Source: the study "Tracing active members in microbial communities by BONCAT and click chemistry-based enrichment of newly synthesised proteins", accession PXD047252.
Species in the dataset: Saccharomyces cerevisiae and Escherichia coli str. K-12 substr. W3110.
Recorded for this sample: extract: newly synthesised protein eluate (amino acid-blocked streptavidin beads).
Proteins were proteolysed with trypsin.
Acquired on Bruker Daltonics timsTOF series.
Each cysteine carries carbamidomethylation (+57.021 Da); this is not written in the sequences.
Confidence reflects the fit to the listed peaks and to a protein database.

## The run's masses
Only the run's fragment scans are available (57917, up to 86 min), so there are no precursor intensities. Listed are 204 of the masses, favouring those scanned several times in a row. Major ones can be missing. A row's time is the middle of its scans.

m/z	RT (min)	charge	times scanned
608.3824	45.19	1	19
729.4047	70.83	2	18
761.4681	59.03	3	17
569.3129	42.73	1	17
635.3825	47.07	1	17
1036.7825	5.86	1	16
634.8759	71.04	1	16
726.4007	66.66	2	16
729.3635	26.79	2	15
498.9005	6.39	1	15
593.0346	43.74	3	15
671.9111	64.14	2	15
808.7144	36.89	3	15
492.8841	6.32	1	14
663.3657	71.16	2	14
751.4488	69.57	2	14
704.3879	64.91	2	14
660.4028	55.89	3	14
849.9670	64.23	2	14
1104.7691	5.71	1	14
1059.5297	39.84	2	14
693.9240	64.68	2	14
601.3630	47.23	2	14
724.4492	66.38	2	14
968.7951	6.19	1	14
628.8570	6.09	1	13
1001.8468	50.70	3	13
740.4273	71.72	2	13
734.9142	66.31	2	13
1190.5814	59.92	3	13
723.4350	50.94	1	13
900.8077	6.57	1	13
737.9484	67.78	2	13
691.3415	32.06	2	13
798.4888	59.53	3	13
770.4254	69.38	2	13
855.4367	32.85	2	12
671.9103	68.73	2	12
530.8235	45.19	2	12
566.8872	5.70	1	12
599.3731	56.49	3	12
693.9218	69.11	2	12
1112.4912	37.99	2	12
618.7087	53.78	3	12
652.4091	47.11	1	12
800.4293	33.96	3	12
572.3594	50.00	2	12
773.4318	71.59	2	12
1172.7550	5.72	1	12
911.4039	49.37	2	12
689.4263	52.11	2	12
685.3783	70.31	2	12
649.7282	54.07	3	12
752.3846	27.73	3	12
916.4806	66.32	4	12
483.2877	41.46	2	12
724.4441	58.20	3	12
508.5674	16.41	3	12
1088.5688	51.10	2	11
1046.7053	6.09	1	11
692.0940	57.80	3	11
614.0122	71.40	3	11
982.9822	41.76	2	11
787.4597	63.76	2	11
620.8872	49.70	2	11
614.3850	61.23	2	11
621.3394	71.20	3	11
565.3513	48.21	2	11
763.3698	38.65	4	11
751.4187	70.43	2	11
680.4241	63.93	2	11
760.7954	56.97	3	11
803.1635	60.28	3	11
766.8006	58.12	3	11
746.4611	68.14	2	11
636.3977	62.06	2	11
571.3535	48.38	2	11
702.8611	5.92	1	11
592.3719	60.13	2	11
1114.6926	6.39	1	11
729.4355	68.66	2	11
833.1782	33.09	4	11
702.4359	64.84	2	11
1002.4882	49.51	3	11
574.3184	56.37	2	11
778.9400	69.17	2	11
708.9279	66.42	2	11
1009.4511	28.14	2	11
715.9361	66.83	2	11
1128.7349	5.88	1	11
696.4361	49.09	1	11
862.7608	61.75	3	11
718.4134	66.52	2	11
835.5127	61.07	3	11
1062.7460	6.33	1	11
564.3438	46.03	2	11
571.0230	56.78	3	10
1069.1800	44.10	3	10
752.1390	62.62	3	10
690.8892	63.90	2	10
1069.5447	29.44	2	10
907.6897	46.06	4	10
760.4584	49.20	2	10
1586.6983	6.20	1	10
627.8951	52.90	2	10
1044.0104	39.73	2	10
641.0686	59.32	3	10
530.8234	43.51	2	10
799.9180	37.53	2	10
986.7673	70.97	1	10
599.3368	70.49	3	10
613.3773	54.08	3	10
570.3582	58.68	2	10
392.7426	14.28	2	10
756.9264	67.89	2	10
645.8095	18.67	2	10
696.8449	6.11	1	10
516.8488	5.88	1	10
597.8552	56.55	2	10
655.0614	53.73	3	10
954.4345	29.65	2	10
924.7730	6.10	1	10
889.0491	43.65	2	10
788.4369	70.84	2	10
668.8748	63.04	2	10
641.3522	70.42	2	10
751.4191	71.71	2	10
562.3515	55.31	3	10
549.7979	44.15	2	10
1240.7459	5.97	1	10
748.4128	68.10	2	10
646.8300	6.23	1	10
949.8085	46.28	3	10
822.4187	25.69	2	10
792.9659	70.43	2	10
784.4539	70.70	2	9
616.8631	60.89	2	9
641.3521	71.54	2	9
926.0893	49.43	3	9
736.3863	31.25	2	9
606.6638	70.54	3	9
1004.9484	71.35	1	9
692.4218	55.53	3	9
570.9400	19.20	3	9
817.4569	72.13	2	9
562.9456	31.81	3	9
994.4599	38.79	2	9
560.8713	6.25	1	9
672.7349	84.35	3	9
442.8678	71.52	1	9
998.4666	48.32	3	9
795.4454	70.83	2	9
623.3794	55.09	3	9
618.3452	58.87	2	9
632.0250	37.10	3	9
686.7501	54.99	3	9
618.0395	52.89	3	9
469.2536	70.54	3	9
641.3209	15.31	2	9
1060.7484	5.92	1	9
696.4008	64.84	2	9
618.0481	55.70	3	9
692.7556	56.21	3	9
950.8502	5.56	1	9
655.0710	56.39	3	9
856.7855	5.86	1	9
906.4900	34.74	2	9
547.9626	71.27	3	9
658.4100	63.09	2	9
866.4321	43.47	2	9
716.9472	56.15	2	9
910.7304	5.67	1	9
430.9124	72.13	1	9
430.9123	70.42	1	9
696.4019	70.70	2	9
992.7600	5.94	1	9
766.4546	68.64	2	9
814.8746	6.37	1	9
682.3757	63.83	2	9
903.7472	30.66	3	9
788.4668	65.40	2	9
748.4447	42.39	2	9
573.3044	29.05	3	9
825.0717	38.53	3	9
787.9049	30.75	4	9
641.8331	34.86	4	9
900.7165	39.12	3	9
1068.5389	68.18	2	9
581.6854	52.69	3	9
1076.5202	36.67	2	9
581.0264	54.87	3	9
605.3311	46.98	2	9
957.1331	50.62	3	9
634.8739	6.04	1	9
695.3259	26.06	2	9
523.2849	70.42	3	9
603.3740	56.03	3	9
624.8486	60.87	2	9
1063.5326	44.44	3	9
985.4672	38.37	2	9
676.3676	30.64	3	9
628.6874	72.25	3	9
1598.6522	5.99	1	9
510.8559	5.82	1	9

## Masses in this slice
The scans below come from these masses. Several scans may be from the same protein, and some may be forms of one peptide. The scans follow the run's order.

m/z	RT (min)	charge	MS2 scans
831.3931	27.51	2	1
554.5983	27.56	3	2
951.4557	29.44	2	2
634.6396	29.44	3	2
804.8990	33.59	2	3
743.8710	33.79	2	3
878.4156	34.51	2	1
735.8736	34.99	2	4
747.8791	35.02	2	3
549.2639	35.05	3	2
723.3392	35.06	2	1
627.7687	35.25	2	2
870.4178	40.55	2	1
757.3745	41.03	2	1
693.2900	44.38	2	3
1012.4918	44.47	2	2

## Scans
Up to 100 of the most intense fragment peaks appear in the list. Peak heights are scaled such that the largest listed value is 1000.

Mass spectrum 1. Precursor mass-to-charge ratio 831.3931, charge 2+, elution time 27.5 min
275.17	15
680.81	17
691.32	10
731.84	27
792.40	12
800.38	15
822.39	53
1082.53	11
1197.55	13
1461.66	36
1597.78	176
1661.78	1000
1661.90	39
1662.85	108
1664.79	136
Ion assignments: 275.17 is y3 +GAK | 1082.53 is y9 | 1197.55 is y10 +D | 680.81 is y11(2+) +Y | 1461.66 is y12 +T | 822.39 is prec-H2O(2+) | 1661.78 is prec
Proposed sequence: TVTYDFERLM(ox)DGAK, very likely
Source protein: Isocitrate dehydrogenase [NADP] (icd, P08200)

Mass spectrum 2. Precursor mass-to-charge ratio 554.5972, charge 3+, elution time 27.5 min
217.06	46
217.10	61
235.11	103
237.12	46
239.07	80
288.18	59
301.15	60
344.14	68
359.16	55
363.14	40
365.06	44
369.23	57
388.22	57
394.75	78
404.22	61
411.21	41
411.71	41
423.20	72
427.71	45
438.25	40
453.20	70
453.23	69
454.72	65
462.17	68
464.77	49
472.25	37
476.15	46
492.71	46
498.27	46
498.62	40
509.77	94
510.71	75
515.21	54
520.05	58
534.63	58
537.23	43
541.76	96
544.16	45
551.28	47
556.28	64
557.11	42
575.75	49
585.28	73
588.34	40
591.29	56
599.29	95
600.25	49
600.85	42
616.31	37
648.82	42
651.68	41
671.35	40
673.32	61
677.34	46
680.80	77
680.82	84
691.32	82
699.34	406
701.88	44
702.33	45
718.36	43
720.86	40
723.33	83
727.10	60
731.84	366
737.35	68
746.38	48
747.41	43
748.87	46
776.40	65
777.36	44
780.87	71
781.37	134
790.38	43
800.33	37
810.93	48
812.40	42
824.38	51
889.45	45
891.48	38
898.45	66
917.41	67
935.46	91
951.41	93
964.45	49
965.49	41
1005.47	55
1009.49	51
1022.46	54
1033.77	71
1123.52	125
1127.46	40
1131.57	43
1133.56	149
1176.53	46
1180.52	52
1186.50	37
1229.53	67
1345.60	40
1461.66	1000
Ion assignments: 537.23 is y5 | 935.46 is y8 +ERL | 541.76 is y9(2+) +F | 599.29 is y10(2+) +D | 680.82 is y11(2+) +Y | 1461.66 is y12 +T | 780.87 is y13(2+) +V | 1133.56 is y10-CH4SO | 1180.52 is y10-NH3 | 748.87 is y13-CH4SO(2+) | 781.37 is y13(2+) isotope
Proposed sequence: TVTYDFERLM(ox)DGAK, near certain
Source protein: Isocitrate dehydrogenase [NADP] (icd, P08200)

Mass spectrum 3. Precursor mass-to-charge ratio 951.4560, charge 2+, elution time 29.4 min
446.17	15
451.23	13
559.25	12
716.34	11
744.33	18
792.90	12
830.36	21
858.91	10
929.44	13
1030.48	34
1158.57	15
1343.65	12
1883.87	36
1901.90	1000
Ion assignments: 451.23 is y3 +FER | 830.36 is y6 +TYD | 929.44 is y7 +V | 1030.48 is y8 +T | 1158.57 is y9 +K | 1343.65 is y11 +NA | 792.90 is y14(2+) +GAI | 446.17 is b5 | 559.25 is b6 +I | 744.33 is b8 +NA | 716.34 is a8 | 1901.90 is prec
Proposed sequence: GMEGAINAKTVTYDFER, very likely
Source protein: Isocitrate dehydrogenase [NADP] (icd, P08200)

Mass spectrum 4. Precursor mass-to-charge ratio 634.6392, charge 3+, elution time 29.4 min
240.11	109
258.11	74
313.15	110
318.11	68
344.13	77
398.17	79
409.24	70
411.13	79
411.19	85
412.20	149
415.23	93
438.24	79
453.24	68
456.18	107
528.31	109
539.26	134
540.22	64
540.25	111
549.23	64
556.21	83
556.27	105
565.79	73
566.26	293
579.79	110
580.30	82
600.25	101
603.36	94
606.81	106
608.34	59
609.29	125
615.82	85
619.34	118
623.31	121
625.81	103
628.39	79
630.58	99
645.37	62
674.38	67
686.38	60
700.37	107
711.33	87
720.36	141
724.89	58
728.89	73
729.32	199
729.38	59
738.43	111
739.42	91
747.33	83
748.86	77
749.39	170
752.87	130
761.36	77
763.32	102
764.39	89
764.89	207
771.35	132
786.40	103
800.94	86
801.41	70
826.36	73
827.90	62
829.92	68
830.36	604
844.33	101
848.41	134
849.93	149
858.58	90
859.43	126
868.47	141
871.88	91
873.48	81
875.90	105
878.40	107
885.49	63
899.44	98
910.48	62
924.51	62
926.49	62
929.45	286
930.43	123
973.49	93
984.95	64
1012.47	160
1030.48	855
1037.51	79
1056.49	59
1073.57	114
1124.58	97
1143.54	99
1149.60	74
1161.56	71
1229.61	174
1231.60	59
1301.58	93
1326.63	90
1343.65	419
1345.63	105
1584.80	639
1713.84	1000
Same neutral mass as scan 3, in a different charge state and at about the same time. Recurring here: scan 3's y6, y7, y8 and y11.
Ion assignments: 566.26 is y4 | 729.32 is y5 +Y | 830.36 is y6 +T | 929.45 is y7 +V | 1030.48 is y8 +T | 579.79 is y9(2+) +K | 1229.61 is y10 +A | 1343.65 is y11 +N | 728.89 is y12(2+) +I | 764.39 is y13(2+) +A | 1584.80 is y14 +G | 1713.84 is y15 +E | 318.11 is b3 +GME | 973.49 is b10 | 549.23 is y4-NH3 | 1012.47 is y8-H2O | 1326.63 is y11-NH3 | 720.36 is y12-NH3(2+) | 848.41 is y15-H2O(2+) | 258.11 is EGA internal | 415.23 is NAKT internal
Proposed sequence: GMEGAINAKTVTYDFER, near certain
Source protein: Isocitrate dehydrogenase [NADP] (icd, P08200)

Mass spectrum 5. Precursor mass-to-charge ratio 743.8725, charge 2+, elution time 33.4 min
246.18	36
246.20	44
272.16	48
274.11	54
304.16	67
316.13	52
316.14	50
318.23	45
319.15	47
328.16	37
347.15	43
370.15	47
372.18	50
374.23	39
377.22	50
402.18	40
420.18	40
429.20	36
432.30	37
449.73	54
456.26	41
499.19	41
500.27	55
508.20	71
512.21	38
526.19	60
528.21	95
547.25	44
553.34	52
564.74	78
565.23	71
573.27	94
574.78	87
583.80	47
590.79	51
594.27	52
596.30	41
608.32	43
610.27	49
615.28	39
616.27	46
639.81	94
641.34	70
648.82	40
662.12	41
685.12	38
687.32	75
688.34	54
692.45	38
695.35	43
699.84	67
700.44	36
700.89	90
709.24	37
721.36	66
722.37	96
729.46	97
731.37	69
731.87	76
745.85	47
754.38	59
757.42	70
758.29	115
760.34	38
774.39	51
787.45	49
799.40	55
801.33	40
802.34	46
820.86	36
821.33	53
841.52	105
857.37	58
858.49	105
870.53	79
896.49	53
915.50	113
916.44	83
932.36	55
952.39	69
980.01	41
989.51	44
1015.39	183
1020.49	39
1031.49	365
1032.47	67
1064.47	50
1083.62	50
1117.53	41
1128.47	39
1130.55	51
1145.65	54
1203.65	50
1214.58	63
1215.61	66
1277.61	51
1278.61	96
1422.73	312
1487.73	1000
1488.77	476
Ion assignments: 246.18 is y2 +VK | 729.46 is y7 | 858.49 is y8 +E | 528.21 is b4 | 758.29 is b6 +TE | 1015.39 is b9 +AAD | 508.20 is b9(2+) | 1128.47 is b10 +L | 564.74 is b10(2+) | 499.19 is b9-H2O(2+)
Proposed sequence: HM(ox)GWTEAADLIVK, very likely
Source protein: Isocitrate dehydrogenase [NADP] (icd, P08200)

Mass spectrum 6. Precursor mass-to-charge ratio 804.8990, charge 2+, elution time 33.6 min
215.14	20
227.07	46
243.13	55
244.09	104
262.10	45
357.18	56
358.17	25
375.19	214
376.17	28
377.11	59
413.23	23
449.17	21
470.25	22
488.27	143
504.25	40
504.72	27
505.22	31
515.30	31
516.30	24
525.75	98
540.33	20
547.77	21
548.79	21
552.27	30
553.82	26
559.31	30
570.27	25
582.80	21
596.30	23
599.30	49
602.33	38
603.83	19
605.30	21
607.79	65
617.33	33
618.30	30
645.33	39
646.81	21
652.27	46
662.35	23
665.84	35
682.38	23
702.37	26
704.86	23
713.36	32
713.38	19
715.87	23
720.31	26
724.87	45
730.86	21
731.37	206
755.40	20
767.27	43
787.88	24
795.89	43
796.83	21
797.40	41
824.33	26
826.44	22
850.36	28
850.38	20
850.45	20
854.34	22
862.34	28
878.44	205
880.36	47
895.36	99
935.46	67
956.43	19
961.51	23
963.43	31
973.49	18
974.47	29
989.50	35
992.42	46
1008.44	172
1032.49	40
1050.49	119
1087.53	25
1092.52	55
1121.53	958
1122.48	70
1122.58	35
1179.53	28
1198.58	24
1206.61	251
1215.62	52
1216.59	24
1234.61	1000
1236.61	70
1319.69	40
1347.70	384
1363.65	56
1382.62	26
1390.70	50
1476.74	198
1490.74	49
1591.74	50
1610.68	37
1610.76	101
Ion assignments: 262.10 is y2 +EN | 375.19 is y3 +I | 488.27 is y4 +I | 559.31 is y5 +A | 1382.62 is y12 | 515.30 is b4 | 602.33 is b5 +S | 731.37 is b6 +E | 878.44 is b7 +F | 935.46 is b8 +G | 1050.49 is b9 +D | 525.75 is b9(2+) | 1121.53 is b10 +A | 1234.61 is b11 +I | 1347.70 is b12 +I | 1476.74 is b13 +E | 244.09 is y2-H2O | 357.18 is y3-H2O | 470.25 is y4-H2O | 713.36 is b6-H2O | 552.27 is b10-H2O(2+) | 1216.59 is b11-H2O | 665.84 is b12-NH3(2+) | 850.45 is a7 | 1206.61 is a11 | 795.89 is prec-H2O(2+) | 215.14 is IE-CO internal | 243.13 is IE internal | 376.17 is KCS internal | 377.11 is CSE internal | 449.17 is EFGD internal
Proposed sequence: LLKCSEFGDAIIEN, near certain
Source protein: Isocitrate dehydrogenase [NADP] (icd, P08200)

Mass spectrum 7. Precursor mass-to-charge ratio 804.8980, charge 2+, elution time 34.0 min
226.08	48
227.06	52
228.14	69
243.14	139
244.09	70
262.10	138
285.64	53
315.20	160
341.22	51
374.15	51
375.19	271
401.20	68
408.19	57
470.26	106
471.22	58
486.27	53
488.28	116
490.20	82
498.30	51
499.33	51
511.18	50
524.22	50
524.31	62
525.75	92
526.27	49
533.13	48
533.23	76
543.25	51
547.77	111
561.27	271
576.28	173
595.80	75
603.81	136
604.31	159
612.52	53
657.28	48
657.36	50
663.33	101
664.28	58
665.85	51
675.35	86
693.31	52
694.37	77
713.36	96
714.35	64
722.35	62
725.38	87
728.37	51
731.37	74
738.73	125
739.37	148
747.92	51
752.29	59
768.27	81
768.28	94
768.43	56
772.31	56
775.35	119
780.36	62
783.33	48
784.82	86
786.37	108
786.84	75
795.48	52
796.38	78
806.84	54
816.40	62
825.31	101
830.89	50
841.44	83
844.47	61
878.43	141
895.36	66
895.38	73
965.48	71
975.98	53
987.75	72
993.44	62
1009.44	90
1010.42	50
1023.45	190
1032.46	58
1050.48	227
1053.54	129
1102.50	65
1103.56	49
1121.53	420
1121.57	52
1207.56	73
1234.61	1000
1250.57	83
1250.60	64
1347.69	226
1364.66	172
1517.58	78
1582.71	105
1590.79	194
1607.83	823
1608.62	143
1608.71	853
Same precursor as scan 6 and at about the same time. Shared peaks include scan 6's b9, b9(2+), b10, b11, b12, y2, y3 and y4.
Ion assignments: 262.10 is y2 +EN | 375.19 is y3 +I | 488.28 is y4 +I | 731.37 is b6 | 878.43 is b7 +F | 1050.48 is b9 +GD | 525.75 is b9(2+) | 1121.53 is b10 +A | 561.27 is b10(2+) | 1234.61 is b11 +I | 1347.69 is b12 +I | 244.09 is y2-H2O | 470.26 is y4-H2O | 713.36 is b6-H2O | 714.35 is b6-NH3 | 1032.46 is b9-H2O | 665.85 is b12-NH3(2+) | 796.38 is prec-NH3(2+)
Proposed sequence: LLKCSEFGDAIIEN, very likely
Source protein: Isocitrate dehydrogenase [NADP] (icd, P08200)

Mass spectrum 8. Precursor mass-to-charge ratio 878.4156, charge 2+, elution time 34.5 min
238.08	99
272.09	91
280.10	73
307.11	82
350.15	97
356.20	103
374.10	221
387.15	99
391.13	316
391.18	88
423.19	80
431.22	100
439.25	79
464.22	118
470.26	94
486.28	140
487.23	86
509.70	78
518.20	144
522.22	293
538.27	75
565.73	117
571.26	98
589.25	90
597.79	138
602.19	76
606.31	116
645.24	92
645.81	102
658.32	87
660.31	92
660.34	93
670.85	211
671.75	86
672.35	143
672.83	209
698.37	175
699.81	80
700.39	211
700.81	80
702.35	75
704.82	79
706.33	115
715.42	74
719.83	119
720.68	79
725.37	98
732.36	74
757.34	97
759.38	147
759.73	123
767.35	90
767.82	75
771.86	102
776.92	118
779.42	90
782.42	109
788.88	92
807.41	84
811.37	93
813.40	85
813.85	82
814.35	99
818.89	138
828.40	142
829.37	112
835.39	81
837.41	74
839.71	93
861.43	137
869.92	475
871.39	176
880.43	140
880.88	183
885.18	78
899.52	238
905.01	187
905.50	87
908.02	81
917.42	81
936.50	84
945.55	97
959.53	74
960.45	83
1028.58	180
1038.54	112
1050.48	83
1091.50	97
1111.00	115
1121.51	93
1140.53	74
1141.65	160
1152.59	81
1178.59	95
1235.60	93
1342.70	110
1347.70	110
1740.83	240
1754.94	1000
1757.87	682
Against scan 6, the neutral mass is about 147.03 Da heavier. The peaks in common include scan 6's b9, b10 and b12. Shifted by that mass: that scan's y3 to 522.22 (y4 here).
Ion assignments: 522.22 is y4 | 1050.48 is b9 | 1121.51 is b10 +A | 1347.70 is b12 +II | 391.13 is y3-H2O | 861.43 is b7-NH3 | 869.92 is prec-NH3(2+)
Proposed sequence: LLKCSEFGDAIIENM(ox), very likely
Source protein: Isocitrate dehydrogenase [NADP] (icd, P08200)

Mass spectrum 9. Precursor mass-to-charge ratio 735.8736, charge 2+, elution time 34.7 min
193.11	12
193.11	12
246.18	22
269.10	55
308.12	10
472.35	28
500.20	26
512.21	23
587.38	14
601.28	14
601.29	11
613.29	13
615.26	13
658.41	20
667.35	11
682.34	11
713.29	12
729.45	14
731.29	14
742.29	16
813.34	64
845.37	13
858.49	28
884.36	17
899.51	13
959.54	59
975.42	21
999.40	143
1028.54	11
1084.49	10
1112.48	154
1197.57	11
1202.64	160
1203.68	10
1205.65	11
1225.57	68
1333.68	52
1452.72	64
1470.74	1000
Compared with scan 5, this peptide measures about 16.00 Da lighter. Shared peaks include that scan's y2, y7 and y8. Shifted by that mass, divided by the ion's charge: that scan's b4 to 512.21, b6 to 742.29, b9 to 999.40, b9(2+) to 500.20, b10 to 1112.48.
Ion assignments: 246.18 is y2 +VK | 472.35 is y4 +LI | 587.38 is y5 +D | 658.41 is y6 +A | 729.45 is y7 +A | 858.49 is y8 +E | 959.54 is y9 +T | 1202.64 is y11 +GW | 1333.68 is y12 +M | 667.35 is y12(2+) | 269.10 is b2 +HM | 512.21 is b4 +GW | 742.29 is b6 +TE | 813.34 is b7 +A | 884.36 is b8 +A | 999.40 is b9 +D | 500.20 is b9(2+) | 1112.48 is b10 +L | 1225.57 is b11 +I | 613.29 is b11(2+) | 308.12 is b3-H2O | 1084.49 is a10 | 1197.57 is a11 | 1470.74 is prec
Proposed sequence: HMGWTEAADLIVK, near certain
Source protein: Isocitrate dehydrogenase [NADP] (icd, P08200)

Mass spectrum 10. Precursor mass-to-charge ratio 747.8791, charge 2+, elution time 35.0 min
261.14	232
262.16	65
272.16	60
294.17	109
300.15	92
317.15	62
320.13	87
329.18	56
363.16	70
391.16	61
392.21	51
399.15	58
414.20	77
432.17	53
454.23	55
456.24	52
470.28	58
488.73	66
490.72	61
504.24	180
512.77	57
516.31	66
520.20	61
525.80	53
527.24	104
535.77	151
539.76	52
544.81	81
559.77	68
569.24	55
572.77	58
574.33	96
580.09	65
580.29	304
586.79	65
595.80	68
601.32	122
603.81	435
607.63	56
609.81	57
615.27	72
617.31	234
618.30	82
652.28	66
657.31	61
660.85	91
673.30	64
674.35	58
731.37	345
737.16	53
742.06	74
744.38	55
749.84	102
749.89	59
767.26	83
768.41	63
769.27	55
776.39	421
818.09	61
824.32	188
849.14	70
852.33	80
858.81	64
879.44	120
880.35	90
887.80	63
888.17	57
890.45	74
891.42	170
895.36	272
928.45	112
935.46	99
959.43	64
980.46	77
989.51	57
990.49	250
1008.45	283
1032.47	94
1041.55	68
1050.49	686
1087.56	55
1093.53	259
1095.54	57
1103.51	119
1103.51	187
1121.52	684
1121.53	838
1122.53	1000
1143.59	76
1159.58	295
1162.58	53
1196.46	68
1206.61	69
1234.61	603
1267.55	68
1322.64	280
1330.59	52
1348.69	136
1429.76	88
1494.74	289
Relative to scan 7, this peptide measures about 114.04 Da lighter. Shared peaks include that scan's b6, b9, b10 and b11. Moved by the same mass: scan 7's y3 to 261.14 (y2 here).
Ion assignments: 261.14 is y2 +IE | 617.31 is y6 | 980.46 is y9 +SEF | 731.37 is b6 | 935.46 is b8 +FG | 1050.49 is b9 +D | 1121.53 is b10 +A | 1234.61 is b11 +I | 674.35 is b12(2+) +I | 1032.47 is b9-H2O | 1103.51 is b10-H2O | 1093.53 is a10 | 1494.74 is prec | 300.15 is DAI internal | 320.13 is FGD internal | 391.16 is FGDA internal | 1122.53 is b10 isotope
Proposed sequence: LLKCSEFGDAIIE, near certain
Source protein: Isocitrate dehydrogenase [NADP] (icd, P08200)

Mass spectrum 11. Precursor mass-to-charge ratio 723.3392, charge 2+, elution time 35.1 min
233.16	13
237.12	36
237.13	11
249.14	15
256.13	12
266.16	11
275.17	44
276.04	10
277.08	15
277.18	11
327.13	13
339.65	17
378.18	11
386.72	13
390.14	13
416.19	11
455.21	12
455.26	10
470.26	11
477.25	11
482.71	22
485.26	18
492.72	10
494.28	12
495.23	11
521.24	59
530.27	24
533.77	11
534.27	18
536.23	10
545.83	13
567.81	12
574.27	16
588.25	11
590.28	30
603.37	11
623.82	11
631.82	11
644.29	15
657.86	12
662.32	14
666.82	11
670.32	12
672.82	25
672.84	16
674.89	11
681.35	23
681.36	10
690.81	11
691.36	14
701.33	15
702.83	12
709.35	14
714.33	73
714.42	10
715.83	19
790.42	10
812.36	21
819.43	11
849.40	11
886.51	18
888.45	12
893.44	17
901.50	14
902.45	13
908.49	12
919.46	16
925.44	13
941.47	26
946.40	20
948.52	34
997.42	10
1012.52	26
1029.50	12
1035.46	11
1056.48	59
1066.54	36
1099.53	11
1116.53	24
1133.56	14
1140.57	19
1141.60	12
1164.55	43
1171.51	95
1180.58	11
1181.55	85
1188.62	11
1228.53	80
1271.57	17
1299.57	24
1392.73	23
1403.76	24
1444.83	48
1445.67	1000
Ion assignments: 275.17 is y3 +GAK | 521.24 is y5 +MD | 790.42 is y7 +RL | 919.46 is y8 +E | 1066.54 is y9 +F | 533.77 is y9(2+) | 1181.55 is y10 +D | 672.82 is y11(2+) +Y | 812.36 is b6 | 925.44 is b7 +L | 1056.48 is b8 +M | 1171.51 is b9 +D | 1228.53 is b10 +G | 1299.57 is b11 +A | 902.45 is y8-NH3 | 1164.55 is y10-NH3 | 237.12 is a2 | 1271.57 is a11 | 714.33 is prec-H2O(2+) | 1445.67 is prec | 530.27 is ERLM internal
Proposed sequence: TYDFERLMDGAK, near certain
Source protein: Isocitrate dehydrogenase [NADP] (icd, P08200)

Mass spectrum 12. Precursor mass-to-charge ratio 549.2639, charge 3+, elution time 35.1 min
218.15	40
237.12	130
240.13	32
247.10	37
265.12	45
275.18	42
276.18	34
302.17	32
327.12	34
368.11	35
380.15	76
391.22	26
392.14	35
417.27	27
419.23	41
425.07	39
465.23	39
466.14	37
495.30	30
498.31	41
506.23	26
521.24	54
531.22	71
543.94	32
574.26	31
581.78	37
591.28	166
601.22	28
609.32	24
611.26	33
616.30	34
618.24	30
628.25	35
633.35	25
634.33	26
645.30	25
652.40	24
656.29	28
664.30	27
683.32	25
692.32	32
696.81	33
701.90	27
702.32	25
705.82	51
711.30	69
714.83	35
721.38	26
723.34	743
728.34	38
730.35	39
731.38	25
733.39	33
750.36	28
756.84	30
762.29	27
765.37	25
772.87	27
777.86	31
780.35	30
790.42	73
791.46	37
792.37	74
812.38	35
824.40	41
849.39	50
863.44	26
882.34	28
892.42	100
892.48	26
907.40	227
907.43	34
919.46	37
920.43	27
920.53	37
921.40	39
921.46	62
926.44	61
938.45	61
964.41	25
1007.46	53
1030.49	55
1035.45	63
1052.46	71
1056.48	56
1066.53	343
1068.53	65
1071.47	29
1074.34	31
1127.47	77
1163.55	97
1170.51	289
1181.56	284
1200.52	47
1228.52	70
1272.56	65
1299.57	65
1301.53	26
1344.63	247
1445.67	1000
Compared with scan 2, the neutral mass is about 16.00 Da lighter. Shifted by that mass, divided by the ion's charge: scan 2's y5 to 521.24, y8 to 919.46, y10(2+) to 591.28, y12 to 1445.67, y13(2+) to 772.87.
Ion assignments: 218.15 is y2 +AK | 521.24 is y5 +MDG | 634.33 is y6 +L | 790.42 is y7 +R | 919.46 is y8 +E | 1066.53 is y9 +F | 1181.56 is y10 +D | 591.28 is y10(2+) | 1344.63 is y11 +Y | 1445.67 is y12 +T | 723.34 is y12(2+) | 772.87 is y13(2+) +V | 302.17 is b3 +TVT | 465.23 is b4 +Y | 714.83 is b12(2+) | 616.30 is y6-H2O | 1163.55 is y10-H2O | 664.30 is y11-NH3(2+) | 705.82 is b12-H2O(2+) | 392.14 is DFE internal
Proposed sequence: TVTYDFERLMDGAK, near certain
Source protein: Isocitrate dehydrogenase [NADP] (icd, P08200)

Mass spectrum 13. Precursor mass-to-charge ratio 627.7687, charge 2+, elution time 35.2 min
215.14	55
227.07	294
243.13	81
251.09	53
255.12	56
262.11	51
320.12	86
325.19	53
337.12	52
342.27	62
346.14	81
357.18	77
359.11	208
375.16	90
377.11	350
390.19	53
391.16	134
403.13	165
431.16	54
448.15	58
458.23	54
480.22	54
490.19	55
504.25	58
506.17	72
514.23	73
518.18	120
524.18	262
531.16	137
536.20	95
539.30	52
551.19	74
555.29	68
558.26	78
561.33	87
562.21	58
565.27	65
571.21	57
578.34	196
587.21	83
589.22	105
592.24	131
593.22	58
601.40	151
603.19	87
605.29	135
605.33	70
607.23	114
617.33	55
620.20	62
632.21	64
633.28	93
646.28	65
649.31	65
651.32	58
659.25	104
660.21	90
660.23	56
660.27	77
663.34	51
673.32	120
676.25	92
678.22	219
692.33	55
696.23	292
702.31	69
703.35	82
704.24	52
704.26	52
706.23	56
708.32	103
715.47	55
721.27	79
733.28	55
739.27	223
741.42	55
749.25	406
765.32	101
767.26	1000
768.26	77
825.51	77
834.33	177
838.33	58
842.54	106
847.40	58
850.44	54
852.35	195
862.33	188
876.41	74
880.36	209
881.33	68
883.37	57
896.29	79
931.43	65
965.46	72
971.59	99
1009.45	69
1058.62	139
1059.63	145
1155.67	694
Compared with scan 7, this peptide measures about 354.26 Da lighter. Recurring here: scan 7's y2. Shifted by that mass: that scan's b6 to 377.11 (b3 here), b7 to 524.18 (b4 here), b9 to 696.23 (b6 here), b10 to 767.26 (b7 here), b11 to 880.36 (b8 here).
Ion assignments: 262.11 is y2 +EN | 377.11 is b3 +CSE | 524.18 is b4 +F | 696.23 is b6 +GD | 767.26 is b7 +A | 880.36 is b8 +I | 357.18 is y3-H2O | 359.11 is b3-H2O | 506.17 is b4-H2O | 678.22 is b6-H2O | 749.25 is b7-H2O | 862.33 is b8-H2O | 852.35 is a8 | 391.16 is FGDA internal
Proposed sequence: CSEFGDAIIEN, near certain
Source protein: Isocitrate dehydrogenase [NADP] (icd, P08200)

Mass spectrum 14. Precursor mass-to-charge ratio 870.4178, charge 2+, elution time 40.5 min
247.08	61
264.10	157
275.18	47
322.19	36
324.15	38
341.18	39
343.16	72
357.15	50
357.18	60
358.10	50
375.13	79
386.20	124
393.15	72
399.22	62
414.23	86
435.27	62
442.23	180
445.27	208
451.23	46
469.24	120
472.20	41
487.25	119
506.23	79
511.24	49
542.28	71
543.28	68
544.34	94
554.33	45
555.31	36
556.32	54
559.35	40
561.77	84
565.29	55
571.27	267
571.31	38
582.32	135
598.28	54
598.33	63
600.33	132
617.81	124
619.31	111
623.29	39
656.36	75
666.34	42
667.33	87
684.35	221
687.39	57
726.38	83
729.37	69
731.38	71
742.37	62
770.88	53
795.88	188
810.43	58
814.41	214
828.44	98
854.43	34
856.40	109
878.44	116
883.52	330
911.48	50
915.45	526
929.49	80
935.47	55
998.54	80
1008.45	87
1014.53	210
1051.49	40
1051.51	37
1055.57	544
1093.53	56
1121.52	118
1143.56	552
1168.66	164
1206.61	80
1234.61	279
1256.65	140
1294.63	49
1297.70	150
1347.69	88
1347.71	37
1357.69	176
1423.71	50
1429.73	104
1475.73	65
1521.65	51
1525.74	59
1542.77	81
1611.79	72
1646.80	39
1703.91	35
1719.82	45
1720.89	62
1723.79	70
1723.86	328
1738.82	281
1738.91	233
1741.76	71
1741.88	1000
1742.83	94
Compared with scan 8, this peptide measures about 16.00 Da lighter. Shared peaks include that scan's b10 and b12. Moved by the same mass: scan 8's y4 to 506.23.
Ion assignments: 264.10 is y2 +NM | 393.15 is y3 +E | 506.23 is y4 +I | 619.31 is y5 +I | 731.38 is b6 | 878.44 is b7 +F | 935.47 is b8 +G | 1121.52 is b10 +DA | 1234.61 is b11 +I | 617.81 is b11(2+) | 1347.69 is b12 +I | 795.88 is b14(2+) +EN | 247.08 is y2-NH3 | 375.13 is y3-H2O | 1093.53 is a10 | 1206.61 is a11
Proposed sequence: LLKCSEFGDAIIENM, very likely
Source protein: Isocitrate dehydrogenase [NADP] (icd, P08200)
Probably mixed in: GDLGVEIGDPELVGIQK, 2+, precursor 869.97. Ions: 343.16 is b4 | 442.23 is b5 | 445.27 is y4 | 544.34 is y5 | 571.27 is b6 | 684.35 is b7 | 856.40 is b9 | 883.52 is y8 | 998.54 is y9 | 1055.57 is y10 | 1297.70 is y12

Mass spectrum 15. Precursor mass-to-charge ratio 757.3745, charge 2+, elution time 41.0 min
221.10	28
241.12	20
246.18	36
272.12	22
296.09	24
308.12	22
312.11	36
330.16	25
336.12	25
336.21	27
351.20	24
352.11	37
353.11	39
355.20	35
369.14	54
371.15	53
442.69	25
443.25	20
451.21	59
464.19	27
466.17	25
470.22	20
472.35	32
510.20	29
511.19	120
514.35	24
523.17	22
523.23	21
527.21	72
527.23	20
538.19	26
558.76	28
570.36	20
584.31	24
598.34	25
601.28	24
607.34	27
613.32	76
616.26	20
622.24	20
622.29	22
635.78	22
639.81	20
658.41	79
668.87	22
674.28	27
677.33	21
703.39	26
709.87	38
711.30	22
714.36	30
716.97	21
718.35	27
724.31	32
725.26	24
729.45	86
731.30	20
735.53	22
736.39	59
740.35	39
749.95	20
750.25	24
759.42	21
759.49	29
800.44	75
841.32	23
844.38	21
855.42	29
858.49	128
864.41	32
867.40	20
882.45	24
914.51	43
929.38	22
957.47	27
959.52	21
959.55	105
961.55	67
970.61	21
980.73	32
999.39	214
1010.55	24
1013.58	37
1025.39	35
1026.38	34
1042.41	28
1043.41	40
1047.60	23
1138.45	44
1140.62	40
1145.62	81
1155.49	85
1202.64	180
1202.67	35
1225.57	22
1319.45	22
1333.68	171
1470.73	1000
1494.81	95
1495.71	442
Against scan 9, this peptide measures about 43.00 Da heavier. Recurring here: scan 9's y2, y4, y6, y7, y8, y9, y11 and y12. Moved by the same mass: that scan's b2 to 312.11, b9 to 1042.41, b10 to 1155.49.
Ion assignments: 246.18 is y2 +VK | 472.35 is y4 +LI | 658.41 is y6 +AD | 729.45 is y7 +A | 858.49 is y8 +E | 959.55 is y9 +T | 1145.62 is y10 +W | 1202.64 is y11 +G | 1333.68 is y12 +M | 312.11 is b2 +(carb)-HM | 369.14 is b3 +G | 464.19 is b8(2+) | 1042.41 is b9 +D | 1155.49 is b10 +L | 272.12 is EAA internal
Proposed sequence: (carb)-HMGWTEAADLIVK, very likely
Source protein: Isocitrate dehydrogenase [NADP] (icd, P08200)

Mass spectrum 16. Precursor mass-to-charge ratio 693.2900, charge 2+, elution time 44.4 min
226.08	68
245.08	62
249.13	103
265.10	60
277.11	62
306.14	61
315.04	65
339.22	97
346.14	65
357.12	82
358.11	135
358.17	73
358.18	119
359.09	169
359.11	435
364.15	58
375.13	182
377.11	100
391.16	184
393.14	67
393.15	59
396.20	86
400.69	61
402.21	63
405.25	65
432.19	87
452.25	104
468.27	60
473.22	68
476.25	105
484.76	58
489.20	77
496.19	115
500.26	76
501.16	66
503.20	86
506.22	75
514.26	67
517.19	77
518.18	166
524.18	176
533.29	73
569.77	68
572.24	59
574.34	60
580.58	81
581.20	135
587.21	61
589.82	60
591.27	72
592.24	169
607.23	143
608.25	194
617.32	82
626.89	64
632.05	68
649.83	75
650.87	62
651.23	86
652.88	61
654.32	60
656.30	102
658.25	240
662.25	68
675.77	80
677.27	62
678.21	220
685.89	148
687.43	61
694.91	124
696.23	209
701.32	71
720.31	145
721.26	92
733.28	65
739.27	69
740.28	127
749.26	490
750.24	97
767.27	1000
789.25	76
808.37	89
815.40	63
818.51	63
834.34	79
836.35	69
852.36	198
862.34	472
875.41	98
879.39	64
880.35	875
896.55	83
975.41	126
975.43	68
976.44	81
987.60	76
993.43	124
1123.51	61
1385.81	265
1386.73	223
Relative to scan 13, the neutral mass is about 131.04 Da heavier. Shared peaks include that scan's b3, b4, b6, b7 and b8. Shifted by that mass: that scan's y2 to 393.14 (y3 here).
Ion assignments: 393.14 is y3 +ENM | 506.22 is y4 +I | 377.11 is b3 +CSE | 524.18 is b4 +F | 581.20 is b5 +G | 696.23 is b6 +D | 767.27 is b7 +A | 880.35 is b8 +I | 993.43 is b9 +I | 375.13 is y3-H2O | 489.20 is y4-NH3 | 359.11 is b3-H2O | 678.21 is b6-H2O | 749.26 is b7-H2O | 862.34 is b8-H2O | 975.43 is b9-H2O | 496.19 is a4 | 739.27 is a7 | 852.36 is a8 | 346.14 is SEF-H2O internal | 364.15 is SEF internal | 391.16 is FGDA internal | 976.44 is b9-H2O isotope
Proposed sequence: CSEFGDAIIENM, near certain
Source protein: Isocitrate dehydrogenase [NADP] (icd, P08200)

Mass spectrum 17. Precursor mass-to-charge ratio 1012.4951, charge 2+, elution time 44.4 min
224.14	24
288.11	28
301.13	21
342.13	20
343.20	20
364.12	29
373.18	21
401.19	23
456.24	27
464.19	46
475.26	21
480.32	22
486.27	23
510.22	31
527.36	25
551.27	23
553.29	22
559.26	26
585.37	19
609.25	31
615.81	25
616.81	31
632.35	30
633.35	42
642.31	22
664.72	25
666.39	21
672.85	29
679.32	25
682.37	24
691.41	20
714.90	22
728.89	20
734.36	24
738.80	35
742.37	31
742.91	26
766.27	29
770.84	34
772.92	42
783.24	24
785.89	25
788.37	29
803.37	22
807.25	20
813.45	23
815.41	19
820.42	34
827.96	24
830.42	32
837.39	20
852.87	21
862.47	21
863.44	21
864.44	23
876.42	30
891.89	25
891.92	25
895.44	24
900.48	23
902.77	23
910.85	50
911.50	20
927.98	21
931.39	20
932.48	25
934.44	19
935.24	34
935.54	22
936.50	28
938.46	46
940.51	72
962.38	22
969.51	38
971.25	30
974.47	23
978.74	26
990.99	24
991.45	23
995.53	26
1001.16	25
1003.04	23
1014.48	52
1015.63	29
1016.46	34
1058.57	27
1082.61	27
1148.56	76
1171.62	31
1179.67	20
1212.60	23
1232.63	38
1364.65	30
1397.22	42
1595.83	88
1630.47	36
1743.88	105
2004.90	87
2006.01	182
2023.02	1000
Ion assignments: 1148.56 is y11 | 895.44 is y17(2+) | 876.42 is b8 | 559.26 is b11(2+) +PGS | 615.81 is b12(2+) +I | 728.89 is b14(2+) +IL | 1743.88 is b17 +SAE | 1212.60 is b12-H2O | 863.44 is b17-H2O(2+)
Proposed sequence: YAGQDKVNPGSIILSAEMM, toss-up
Source protein: Isocitrate dehydrogenase [NADP] (icd, P08200), if the peptide is right

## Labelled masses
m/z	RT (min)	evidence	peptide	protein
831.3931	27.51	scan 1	TVTYDFERLM(ox)DGAK	icd
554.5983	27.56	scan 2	TVTYDFERLM(ox)DGAK	icd
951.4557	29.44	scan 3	GMEGAINAKTVTYDFER	icd
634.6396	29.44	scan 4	GMEGAINAKTVTYDFER	icd
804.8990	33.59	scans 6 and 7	LLKCSEFGDAIIEN	icd
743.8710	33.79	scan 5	HM(ox)GWTEAADLIVK	icd
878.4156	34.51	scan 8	LLKCSEFGDAIIENM(ox)	icd
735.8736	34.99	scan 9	HMGWTEAADLIVK	icd
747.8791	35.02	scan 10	LLKCSEFGDAIIE	icd
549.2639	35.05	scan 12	TVTYDFERLMDGAK	icd
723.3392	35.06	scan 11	TYDFERLMDGAK	icd
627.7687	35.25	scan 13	CSEFGDAIIEN	icd
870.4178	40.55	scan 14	LLKCSEFGDAIIENM	icd
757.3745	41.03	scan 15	(carb)-HMGWTEAADLIVK	icd
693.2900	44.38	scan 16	CSEFGDAIIENM	icd
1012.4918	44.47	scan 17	YAGQDKVNPGSIILSAEMM (only a guess)	icd, if the peptide is right

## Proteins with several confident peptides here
- Scans 1, 2, 3, 4, 5, 6, 7, 8, 9, 10, 11, 12, 13, 14, 15 and 16: 9 peptides of Isocitrate dehydrogenase [NADP] (icd, P08200). These scans cover residues 366-416 of its 416 residues. Scan 17 may belong here too.